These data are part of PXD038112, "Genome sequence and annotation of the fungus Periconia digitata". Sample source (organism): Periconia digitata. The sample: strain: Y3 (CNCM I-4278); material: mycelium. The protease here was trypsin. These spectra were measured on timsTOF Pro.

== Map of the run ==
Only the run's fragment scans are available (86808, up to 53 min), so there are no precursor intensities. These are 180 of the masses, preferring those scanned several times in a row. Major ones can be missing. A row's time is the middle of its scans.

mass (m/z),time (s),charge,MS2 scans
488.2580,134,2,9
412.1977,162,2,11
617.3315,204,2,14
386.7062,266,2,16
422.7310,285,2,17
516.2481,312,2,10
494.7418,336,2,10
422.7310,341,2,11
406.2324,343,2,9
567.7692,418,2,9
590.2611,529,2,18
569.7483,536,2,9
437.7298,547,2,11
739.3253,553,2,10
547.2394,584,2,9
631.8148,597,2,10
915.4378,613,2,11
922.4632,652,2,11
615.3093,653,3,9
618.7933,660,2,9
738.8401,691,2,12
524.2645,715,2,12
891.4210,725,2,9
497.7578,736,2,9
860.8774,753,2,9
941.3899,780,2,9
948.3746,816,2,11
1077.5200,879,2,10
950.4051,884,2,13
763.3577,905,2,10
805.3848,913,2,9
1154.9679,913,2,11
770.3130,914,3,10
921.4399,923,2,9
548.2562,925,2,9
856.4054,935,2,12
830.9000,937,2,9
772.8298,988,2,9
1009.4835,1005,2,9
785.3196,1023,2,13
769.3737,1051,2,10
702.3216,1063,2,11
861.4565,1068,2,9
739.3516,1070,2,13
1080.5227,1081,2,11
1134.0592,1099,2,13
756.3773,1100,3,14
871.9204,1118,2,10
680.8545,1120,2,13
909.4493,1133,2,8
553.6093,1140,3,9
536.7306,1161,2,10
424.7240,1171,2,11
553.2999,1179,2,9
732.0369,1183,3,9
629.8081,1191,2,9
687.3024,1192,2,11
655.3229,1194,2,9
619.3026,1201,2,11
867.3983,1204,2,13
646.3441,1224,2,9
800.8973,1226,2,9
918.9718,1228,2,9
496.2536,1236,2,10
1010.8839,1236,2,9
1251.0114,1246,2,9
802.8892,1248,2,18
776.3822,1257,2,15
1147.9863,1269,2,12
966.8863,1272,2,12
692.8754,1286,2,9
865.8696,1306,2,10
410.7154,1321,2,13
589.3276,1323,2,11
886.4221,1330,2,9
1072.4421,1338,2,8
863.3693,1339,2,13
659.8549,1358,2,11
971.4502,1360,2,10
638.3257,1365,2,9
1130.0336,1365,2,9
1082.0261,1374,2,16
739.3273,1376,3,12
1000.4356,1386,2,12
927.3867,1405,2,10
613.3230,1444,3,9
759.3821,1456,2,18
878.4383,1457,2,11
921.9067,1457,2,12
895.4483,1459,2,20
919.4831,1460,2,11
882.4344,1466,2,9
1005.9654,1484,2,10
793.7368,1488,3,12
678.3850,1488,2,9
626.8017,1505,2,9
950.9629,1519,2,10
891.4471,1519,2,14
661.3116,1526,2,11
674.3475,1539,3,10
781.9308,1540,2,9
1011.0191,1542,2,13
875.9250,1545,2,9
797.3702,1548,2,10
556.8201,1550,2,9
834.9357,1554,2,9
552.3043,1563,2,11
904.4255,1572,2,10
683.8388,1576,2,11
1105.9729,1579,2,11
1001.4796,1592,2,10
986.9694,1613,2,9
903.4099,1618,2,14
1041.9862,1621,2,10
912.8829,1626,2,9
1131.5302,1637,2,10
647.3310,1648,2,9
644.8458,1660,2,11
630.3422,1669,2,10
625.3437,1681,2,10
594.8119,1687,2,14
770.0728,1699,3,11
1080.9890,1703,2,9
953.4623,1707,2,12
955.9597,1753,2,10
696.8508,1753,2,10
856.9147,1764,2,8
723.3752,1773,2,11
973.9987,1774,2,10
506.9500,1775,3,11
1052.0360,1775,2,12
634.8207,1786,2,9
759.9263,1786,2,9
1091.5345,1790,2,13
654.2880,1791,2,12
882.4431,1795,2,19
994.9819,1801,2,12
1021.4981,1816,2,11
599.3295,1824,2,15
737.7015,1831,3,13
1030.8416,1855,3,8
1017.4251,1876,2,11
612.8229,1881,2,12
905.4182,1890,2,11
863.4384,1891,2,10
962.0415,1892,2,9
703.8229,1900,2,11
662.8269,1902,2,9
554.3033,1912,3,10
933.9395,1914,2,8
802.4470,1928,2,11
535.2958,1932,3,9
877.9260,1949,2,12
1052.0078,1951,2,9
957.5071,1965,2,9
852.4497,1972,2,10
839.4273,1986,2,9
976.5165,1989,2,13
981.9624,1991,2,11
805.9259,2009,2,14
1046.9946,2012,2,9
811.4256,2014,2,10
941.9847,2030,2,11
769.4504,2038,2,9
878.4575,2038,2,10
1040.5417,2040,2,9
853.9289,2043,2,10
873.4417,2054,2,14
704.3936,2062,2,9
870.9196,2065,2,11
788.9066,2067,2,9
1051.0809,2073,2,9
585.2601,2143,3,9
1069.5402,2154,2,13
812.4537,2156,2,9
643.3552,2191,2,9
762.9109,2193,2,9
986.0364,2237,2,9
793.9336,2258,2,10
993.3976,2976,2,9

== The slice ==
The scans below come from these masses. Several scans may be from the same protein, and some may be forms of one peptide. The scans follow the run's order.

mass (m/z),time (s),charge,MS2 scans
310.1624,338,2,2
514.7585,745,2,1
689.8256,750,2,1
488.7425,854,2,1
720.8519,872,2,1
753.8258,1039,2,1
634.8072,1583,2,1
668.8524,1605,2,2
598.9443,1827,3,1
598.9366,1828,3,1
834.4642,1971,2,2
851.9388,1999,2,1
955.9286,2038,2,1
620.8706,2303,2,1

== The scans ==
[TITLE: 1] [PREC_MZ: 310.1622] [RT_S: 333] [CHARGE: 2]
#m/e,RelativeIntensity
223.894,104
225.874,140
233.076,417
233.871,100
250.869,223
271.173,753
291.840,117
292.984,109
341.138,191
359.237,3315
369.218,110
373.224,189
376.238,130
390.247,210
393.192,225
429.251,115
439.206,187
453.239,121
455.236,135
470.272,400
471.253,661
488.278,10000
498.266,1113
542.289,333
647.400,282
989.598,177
What it could be: unassigned

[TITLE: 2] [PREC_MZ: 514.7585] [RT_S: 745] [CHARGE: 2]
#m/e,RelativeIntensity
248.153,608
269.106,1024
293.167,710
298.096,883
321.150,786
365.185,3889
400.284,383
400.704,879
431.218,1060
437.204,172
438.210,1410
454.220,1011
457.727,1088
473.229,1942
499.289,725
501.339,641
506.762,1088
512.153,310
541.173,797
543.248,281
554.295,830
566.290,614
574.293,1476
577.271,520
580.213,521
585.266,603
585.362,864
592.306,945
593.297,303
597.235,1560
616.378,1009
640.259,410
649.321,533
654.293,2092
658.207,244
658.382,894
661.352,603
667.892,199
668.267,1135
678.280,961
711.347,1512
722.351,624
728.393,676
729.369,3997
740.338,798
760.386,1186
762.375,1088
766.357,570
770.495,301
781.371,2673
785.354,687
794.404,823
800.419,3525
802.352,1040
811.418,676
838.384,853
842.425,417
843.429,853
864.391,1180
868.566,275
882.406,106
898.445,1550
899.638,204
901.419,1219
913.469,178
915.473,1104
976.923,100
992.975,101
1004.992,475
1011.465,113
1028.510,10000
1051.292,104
What it could be:
1. DLAHC(cam)ALTK: 95%
Protein: F-box domain-containing protein (PDIGIT_LOCUS2584, A0A9W4U730)
Peak assignments: y(5) = 592.306, y(6) = 729.369, y(6)²⁺ = 365.185, y(7) = 800.419, y(7)²⁺ = 400.704, y(8) = 913.469, b(4) = 437.204, b(5) = 597.235, b(6) = 668.267, b(7) = 781.371, b(8) = 882.406, y(5)-H2O = 574.293, y(6)-H2O = 711.347, b(8)-H2O = 864.391, p = 1028.510

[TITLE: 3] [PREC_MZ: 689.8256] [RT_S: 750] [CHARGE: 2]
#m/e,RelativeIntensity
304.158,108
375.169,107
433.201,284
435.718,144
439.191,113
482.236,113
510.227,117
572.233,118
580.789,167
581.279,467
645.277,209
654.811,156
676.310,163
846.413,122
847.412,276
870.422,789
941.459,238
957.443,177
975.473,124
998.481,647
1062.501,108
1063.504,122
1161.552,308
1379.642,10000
What it could be:
1. SMVSQGLGHATGPH: 80%
Protein: Glycosylphosphatidylinositol:protein transamidase, GAA1 component (PDIGIT_LOCUS12184, A0A9W4UN58), if the peptide is right
Peak assignments: y(5) = 482.236, y(7) = 676.310, y(9) = 846.413, y(12)²⁺ = 580.789, y(10)-NH3 = 957.443

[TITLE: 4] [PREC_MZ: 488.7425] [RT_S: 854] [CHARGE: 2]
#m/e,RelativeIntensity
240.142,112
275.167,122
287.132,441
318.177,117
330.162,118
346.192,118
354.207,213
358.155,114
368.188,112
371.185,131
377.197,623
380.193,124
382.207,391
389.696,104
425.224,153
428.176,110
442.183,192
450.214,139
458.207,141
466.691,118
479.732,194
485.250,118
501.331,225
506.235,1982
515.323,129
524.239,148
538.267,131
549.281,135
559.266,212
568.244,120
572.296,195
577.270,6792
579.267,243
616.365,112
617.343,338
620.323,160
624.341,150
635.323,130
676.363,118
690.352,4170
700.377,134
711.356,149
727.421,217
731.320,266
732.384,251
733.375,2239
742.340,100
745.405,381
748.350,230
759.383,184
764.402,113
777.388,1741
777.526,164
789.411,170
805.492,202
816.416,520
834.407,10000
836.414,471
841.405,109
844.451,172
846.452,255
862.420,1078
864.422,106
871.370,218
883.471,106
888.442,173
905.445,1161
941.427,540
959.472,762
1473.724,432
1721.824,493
What it could be:
1. AAGSLAEMAR: 99%
Protein: U2 small nuclear ribonucleoprotein A' (PDIGIT_LOCUS15290, A0A9W4UVS9)
Peak assignments: y(3) = 377.197, y(4) = 506.235, y(5) = 577.270, y(6) = 690.352, y(7) = 777.388, y(8) = 834.407, y(9) = 905.445, b(4) = 287.132, y(5)-H2O = 559.266, y(7)-H2O = 759.383, y(7)-H2O²⁺ = 380.193, b(5)-H2O = 382.207, p-H2O²⁺ = 479.732

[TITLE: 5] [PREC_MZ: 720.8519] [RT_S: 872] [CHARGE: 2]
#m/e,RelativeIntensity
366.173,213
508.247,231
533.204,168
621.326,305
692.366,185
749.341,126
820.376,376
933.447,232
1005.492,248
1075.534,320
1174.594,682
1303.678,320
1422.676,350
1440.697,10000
What it could be:
1. HEVAALADSSVADR: 90%
Protein: Glycosylphosphatidylinositol:protein transamidase, GAA1 component (PDIGIT_LOCUS12184, A0A9W4UN58)
Peak assignments: y(7) = 749.341, y(8) = 820.376, y(9) = 933.447, y(11) = 1075.534, y(12) = 1174.594, b(3) = 366.173, b(5) = 508.247, b(6) = 621.326, b(7) = 692.366, p = 1440.697

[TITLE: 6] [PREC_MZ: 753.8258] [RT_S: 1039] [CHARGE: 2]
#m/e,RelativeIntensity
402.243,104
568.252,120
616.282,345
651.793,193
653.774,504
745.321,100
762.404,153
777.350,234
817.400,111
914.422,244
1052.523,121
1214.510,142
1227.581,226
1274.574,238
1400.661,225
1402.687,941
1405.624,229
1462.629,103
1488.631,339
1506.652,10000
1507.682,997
What it could be:
1. TVGDGYHDEMGLGR: 90%
Protein: Glycosylphosphatidylinositol:protein transamidase, GAA1 component (PDIGIT_LOCUS12184, A0A9W4UN58)
Peak assignments: y(4) = 402.243, y(7) = 777.350, y(8) = 914.422, y(12)²⁺ = 653.774, y(13) = 1405.624, p-NH3²⁺ = 745.321, p = 1506.652

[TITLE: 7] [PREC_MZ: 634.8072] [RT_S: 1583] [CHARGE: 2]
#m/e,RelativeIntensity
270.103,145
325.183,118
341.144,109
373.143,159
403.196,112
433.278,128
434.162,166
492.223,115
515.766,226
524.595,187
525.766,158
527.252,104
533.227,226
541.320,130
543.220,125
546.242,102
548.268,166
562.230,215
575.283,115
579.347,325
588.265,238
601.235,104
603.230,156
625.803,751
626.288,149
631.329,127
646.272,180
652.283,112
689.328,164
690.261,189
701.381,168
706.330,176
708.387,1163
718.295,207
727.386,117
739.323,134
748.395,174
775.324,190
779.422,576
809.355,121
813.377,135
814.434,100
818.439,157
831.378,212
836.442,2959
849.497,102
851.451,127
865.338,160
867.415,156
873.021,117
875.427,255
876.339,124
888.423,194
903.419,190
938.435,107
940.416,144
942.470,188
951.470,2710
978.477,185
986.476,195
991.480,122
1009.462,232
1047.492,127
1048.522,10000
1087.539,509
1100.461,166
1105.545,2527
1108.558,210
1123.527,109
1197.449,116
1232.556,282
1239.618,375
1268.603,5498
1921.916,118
What it could be:
1. YGPDGAEFTLAK: 99%
Protein: chitinase (PDIGIT_LOCUS3140, A0A9W4U776)
Peak assignments: y(5) = 579.347, y(6) = 708.387, y(7) = 779.422, y(8) = 836.442, y(9) = 951.470, y(10) = 1048.522, y(11) = 1105.545, b(7) = 690.261, y(8)-H2O = 818.439, y(10)-H2O²⁺ = 515.766, y(11)-H2O = 1087.539, b(6)-H2O = 543.220, p-H2O²⁺ = 625.803, p-NH3²⁺ = 626.288, p = 1268.603, int(PDGA) = 341.144

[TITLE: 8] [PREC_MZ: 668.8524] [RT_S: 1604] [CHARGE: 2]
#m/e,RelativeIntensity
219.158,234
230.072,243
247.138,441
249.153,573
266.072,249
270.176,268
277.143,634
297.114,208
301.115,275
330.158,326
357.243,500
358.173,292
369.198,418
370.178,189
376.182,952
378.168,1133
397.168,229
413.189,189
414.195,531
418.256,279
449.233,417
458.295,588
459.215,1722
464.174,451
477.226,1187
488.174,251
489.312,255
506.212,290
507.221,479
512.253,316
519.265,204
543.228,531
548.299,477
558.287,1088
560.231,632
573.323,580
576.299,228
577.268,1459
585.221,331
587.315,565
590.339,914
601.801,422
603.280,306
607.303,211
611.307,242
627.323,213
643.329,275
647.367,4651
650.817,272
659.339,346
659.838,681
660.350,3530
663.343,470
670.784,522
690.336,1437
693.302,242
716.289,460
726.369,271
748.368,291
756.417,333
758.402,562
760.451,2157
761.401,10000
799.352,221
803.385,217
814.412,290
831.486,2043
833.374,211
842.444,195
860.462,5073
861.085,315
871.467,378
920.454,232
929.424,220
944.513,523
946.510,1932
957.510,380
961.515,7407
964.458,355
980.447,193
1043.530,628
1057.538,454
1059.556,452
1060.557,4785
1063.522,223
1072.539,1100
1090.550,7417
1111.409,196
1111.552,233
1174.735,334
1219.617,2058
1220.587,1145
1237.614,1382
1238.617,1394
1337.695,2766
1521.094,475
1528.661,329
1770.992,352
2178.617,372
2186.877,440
What it could be:
1. YLNDAIGTASALK: 99%
Protein: 6-phosphogluconate dehydrogenase C-terminal domain-like protein (PDIGIT_LOCUS9088, A0A9W4UIL2)
Peak assignments: y(4) = 418.256, y(6) = 590.339, y(7) = 647.367, y(8) = 760.451, y(9) = 831.486, y(10) = 946.510, y(11) = 1060.557, y(12)²⁺ = 587.315, b(4) = 506.212, b(6) = 690.336, y(6)-NH3 = 573.323, y(11)-NH3 = 1043.530, b(5)-NH3 = 560.231, a(2) = 249.153, p-H2O²⁺ = 659.838, p-NH3²⁺ = 660.350, int(LNDA) = 414.195

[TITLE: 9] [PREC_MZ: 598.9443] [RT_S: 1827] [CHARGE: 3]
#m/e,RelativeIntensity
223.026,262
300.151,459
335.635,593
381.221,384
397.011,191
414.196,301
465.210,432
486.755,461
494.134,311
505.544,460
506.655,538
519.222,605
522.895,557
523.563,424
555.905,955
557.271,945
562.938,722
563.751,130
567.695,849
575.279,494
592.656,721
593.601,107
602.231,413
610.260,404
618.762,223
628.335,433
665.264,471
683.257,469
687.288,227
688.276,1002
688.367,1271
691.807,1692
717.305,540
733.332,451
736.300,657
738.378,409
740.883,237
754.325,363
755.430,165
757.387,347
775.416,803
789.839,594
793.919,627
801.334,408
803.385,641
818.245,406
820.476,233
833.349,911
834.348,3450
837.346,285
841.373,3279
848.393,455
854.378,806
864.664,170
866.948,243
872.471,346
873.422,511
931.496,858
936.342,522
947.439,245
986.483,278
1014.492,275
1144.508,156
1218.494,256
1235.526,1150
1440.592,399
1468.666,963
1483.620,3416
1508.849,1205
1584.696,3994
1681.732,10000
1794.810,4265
What it could be:
1. LPTTFQC(cam)LFC(cam)NHEK: 99%
Protein: Transcription elongation factor 1 homolog (PDIGIT_LOCUS6366, A0A9W4UFF6)
Peak assignments: y(5) = 687.288, y(6) = 834.348, y(7) = 947.439, y(9) = 1235.526, y(10)²⁺ = 691.807, y(11) = 1483.620, y(12) = 1584.696, y(13) = 1681.732, y(13)²⁺ = 841.373, b(6) = 688.367, b(7) = 848.393, y(5)-NH3²⁺ = 335.635, y(7)-H2O²⁺ = 465.210, y(9)-NH3 = 1218.494, y(11)-H2O²⁺ = 733.332, int(PTTFQ) = 575.279

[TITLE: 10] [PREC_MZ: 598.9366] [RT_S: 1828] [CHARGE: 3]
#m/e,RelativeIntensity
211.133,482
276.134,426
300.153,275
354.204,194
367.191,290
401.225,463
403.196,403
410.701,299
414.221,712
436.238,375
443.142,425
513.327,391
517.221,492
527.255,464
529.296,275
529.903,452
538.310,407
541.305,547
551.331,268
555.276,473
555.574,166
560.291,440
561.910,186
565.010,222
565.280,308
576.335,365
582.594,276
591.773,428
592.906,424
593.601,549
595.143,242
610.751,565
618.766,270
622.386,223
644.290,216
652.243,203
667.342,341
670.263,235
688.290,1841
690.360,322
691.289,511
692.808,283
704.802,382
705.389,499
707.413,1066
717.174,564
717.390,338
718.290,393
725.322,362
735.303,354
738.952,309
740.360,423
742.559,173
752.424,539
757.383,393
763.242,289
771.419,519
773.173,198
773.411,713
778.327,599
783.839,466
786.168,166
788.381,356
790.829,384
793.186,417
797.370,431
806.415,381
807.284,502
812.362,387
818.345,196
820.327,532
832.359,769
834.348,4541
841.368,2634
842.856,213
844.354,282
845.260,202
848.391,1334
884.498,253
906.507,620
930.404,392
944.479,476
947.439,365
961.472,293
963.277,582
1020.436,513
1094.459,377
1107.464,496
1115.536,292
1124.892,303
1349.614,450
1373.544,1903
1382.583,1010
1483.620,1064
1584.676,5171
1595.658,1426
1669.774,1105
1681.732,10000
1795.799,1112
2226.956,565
The same precursor as scan 9 and at about the same time. Recurring here: scan 9's b(7), y(6), y(7), y(11), y(12), y(13) and y(13)²⁺.
What it could be:
1. LPTTFQC(cam)LFC(cam)NHEK: 90%
Protein: Transcription elongation factor 1 homolog (PDIGIT_LOCUS6366, A0A9W4UFF6)
Peak assignments: y(4) = 527.255, y(6) = 834.348, y(7) = 947.439, y(8) = 1107.464, y(10) = 1382.583, y(11) = 1483.620, y(12) = 1584.676, y(13) = 1681.732, y(13)²⁺ = 841.368, b(7) = 848.391, b(8) = 961.472, y(7)-NH3 = 930.404, y(12)-H2O²⁺ = 783.839, y(13)-H2O²⁺ = 832.359, int(FQ) = 276.134, int(PTT) = 300.153, int(PTTFQC(cam)) = 735.303

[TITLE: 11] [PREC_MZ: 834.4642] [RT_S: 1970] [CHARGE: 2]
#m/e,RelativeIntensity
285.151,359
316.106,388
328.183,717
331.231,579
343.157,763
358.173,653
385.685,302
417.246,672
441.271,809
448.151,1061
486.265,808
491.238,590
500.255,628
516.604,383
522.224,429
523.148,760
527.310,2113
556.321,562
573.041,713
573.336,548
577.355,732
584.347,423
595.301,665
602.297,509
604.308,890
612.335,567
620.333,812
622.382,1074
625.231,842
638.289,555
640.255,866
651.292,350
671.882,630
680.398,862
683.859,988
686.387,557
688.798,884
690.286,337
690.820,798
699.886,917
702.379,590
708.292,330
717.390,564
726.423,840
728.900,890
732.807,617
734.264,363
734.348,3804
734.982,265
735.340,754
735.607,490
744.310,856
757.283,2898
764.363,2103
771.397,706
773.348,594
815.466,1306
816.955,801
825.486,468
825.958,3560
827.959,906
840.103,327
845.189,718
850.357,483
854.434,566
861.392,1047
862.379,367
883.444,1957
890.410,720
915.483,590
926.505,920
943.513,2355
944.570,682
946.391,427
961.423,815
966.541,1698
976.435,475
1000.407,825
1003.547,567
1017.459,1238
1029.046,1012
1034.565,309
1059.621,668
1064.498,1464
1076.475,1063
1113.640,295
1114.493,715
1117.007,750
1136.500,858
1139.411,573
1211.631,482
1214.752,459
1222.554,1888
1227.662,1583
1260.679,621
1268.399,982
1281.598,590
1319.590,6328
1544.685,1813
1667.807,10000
What it could be:
1. IVDLNGIQIEPTTVR: 90%
Protein: F-box domain-containing protein (PDIGIT_LOCUS2584, A0A9W4U730)
Peak assignments: y(5) = 573.336, y(6) = 702.379, y(7) = 815.466, y(8) = 943.513, y(10) = 1113.640, y(11) = 1227.662, b(3) = 328.183, b(4) = 441.271, b(6) = 612.335, y(8)-NH3 = 926.505, b(6)-NH3 = 595.301, p-NH3²⁺ = 825.958

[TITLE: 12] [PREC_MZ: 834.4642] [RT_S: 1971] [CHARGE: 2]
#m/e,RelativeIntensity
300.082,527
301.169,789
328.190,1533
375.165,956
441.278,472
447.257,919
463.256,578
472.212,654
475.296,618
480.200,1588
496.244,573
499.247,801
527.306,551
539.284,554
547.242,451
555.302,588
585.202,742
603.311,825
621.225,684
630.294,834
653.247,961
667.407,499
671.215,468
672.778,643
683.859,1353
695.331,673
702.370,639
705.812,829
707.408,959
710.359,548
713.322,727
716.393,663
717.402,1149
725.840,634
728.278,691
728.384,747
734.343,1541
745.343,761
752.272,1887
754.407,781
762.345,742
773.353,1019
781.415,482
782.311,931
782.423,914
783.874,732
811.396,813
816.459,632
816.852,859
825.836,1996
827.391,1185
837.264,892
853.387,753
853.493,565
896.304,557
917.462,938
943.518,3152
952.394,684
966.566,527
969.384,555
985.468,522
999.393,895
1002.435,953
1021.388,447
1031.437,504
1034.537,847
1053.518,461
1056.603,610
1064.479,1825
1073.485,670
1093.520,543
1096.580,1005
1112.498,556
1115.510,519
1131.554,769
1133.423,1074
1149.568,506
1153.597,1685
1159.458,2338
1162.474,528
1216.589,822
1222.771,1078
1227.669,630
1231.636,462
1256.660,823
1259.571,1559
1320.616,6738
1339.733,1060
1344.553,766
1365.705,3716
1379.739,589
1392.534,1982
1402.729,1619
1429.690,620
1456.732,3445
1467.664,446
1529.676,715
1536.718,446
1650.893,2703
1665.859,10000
Same precursor as scan 11 and at about the same time. Recurring here: scan 11's b(3), b(4), y(6), y(8) and y(11).
What it could be:
1. IVDLNGIQIEPTTVR: 90%
Protein: F-box domain-containing protein (PDIGIT_LOCUS2584, A0A9W4U730)
Peak assignments: y(6) = 702.370, y(8) = 943.518, y(9) = 1056.603, y(11) = 1227.669, y(13)²⁺ = 728.384, b(3) = 328.190, b(4) = 441.278, b(8) = 853.493, b(9) = 966.566, y(8)-H2O²⁺ = 463.256, y(10)-NH3 = 1096.580, b(7)-H2O = 707.408

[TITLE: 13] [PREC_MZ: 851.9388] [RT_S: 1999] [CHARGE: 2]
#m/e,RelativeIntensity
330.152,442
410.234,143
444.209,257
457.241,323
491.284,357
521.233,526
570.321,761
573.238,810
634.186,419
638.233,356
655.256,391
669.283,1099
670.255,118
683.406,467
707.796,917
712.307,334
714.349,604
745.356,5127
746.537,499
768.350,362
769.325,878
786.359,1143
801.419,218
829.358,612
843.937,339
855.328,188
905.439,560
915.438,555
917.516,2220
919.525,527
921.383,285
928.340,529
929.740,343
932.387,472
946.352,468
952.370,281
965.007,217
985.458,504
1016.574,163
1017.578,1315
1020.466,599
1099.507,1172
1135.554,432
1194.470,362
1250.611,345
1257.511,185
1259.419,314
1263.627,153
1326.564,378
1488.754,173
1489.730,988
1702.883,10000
What it could be:
1. TIDNENVYAILQGPR: 90%
Protein: Glycosylphosphatidylinositol:protein transamidase, GAA1 component (PDIGIT_LOCUS12184, A0A9W4UN58)
Peak assignments: y(8) = 917.516, y(9) = 1016.574, y(13) = 1488.754, y(14)²⁺ = 801.419, b(4) = 444.209, b(7) = 786.359, b(9) = 1020.466, b(6)-H2O = 669.283, b(6)-NH3 = 670.255, b(7)-H2O = 768.350, b(7)-NH3 = 769.325, b(8)-NH3 = 932.387, p = 1702.883

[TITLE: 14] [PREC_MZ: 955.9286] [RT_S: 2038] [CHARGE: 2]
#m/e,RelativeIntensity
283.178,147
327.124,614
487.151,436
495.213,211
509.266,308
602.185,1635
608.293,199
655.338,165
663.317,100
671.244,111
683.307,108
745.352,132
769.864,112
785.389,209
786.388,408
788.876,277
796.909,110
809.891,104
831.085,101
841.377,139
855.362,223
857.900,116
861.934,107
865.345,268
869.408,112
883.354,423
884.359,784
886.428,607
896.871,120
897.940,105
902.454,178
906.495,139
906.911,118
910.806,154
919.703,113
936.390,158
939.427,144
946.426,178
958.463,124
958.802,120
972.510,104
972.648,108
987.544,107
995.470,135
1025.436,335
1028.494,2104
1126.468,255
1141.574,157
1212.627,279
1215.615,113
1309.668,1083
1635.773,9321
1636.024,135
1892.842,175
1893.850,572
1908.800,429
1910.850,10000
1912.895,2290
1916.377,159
What it could be:
1. DC(cam)PNDPAIAATFETNFK: 99%
Protein: chitinase (PDIGIT_LOCUS3140, A0A9W4U776)
Peak assignments: y(4) = 509.266, y(6) = 785.389, y(7) = 886.428, y(9) = 1028.494, y(10) = 1141.574, y(11) = 1212.627, y(12) = 1309.668, y(12)²⁺ = 655.338, y(14)²⁺ = 769.864, y(15) = 1635.773, b(4) = 487.151, b(5) = 602.185, b(8) = 883.354, b(10) = 1025.436, b(11) = 1126.468, y(7)-NH3 = 869.408, y(15)-NH3²⁺ = 809.891, b(8)-H2O = 865.345, b(9)-H2O = 936.390, a(8) = 855.362, p = 1910.850, int(PNDPA) = 495.213

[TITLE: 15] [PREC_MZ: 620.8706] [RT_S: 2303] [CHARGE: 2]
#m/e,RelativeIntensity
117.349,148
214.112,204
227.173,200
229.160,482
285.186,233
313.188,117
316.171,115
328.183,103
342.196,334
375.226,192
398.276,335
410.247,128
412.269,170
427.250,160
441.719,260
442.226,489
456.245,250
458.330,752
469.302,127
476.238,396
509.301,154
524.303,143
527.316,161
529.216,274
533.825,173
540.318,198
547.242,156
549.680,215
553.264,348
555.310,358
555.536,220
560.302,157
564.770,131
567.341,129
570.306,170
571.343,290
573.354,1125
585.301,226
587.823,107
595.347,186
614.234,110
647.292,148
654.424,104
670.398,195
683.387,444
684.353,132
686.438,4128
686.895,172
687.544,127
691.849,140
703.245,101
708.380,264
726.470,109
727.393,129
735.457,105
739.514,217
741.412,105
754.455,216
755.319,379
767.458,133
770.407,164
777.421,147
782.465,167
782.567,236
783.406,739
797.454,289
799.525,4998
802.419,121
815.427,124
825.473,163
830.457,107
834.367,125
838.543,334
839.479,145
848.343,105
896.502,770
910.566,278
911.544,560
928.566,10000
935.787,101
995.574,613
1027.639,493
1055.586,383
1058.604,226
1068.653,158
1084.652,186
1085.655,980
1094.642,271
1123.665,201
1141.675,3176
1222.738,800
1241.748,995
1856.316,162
What it could be:
1. VGGVEILDVLVK: 99%
Protein: Glycosylphosphatidylinositol:protein transamidase, GAA1 component (PDIGIT_LOCUS12184, A0A9W4UN58)
Peak assignments: y(4) = 458.330, y(5) = 573.354, y(6) = 686.438, y(7) = 799.525, y(8) = 928.566, y(9) = 1027.639, y(10) = 1084.652, y(11) = 1141.675, y(11)²⁺ = 571.343, b(4) = 313.188, b(5) = 442.226, b(6) = 555.310, b(10) = 995.574, b(11) = 1094.642, y(8)-H2O = 910.566, y(8)-NH3 = 911.544, y(10)-H2O²⁺ = 533.825, y(11)-H2O = 1123.665, a(6) = 527.316, int(IL) = 227.173, int(LDV) = 328.183, int(DVLV) = 427.250

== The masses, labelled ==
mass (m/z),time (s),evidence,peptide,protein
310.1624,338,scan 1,unknown,-
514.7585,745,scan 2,DLAHC(cam)ALTK,F-box domain-containing protein (A0A9W4U730)
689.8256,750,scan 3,SMVSQGLGHATGPH (uncertain),"Glycosylphosphatidylinositol:protein transamidase, GAA1 component (A0A9W4UN58), if the peptide is right"
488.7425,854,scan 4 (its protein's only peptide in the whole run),AAGSLAEMAR,U2 small nuclear ribonucleoprotein A' (A0A9W4UVS9) (rests on one peptide)
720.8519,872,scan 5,HEVAALADSSVADR,"Glycosylphosphatidylinositol:protein transamidase, GAA1 component (A0A9W4UN58)"
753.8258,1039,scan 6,TVGDGYHDEMGLGR,"Glycosylphosphatidylinositol:protein transamidase, GAA1 component (A0A9W4UN58)"
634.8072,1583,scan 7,YGPDGAEFTLAK,chitinase (A0A9W4U776)
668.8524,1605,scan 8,YLNDAIGTASALK,6-phosphogluconate dehydrogenase C-terminal domain-like protein (A0A9W4UIL2)
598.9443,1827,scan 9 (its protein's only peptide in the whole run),LPTTFQC(cam)LFC(cam)NHEK,Transcription elongation factor 1 homolog (A0A9W4UFF6) (rests on one peptide)
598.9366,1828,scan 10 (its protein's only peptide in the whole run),LPTTFQC(cam)LFC(cam)NHEK,Transcription elongation factor 1 homolog (A0A9W4UFF6) (rests on one peptide)
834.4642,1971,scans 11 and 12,IVDLNGIQIEPTTVR,F-box domain-containing protein (A0A9W4U730)
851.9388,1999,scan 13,TIDNENVYAILQGPR,"Glycosylphosphatidylinositol:protein transamidase, GAA1 component (A0A9W4UN58)"
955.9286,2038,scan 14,DC(cam)PNDPAIAATFETNFK,chitinase (A0A9W4U776)
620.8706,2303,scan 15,VGGVEILDVLVK,"Glycosylphosphatidylinositol:protein transamidase, GAA1 component (A0A9W4UN58)"

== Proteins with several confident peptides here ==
- Scans 2, 11 and 12: 2 peptides of F-box domain-containing protein (PDIGIT_LOCUS2584, A0A9W4U730). These scans cover residues 80-88 and 238-252 of its 565 residues.
- Scans 5, 6, 13 and 15: 4 peptides of Glycosylphosphatidylinositol:protein transamidase, GAA1 component (PDIGIT_LOCUS12184, A0A9W4UN58). These scans cover residues 76-89, 117-131, 316-329 and 616-627 of its 663 residues. Scan 3 may belong here too.
- Scans 7 and 14: 2 peptides of chitinase (PDIGIT_LOCUS3140, A0A9W4U776). These scans cover residues 30-46 and 64-75 of its 446 residues.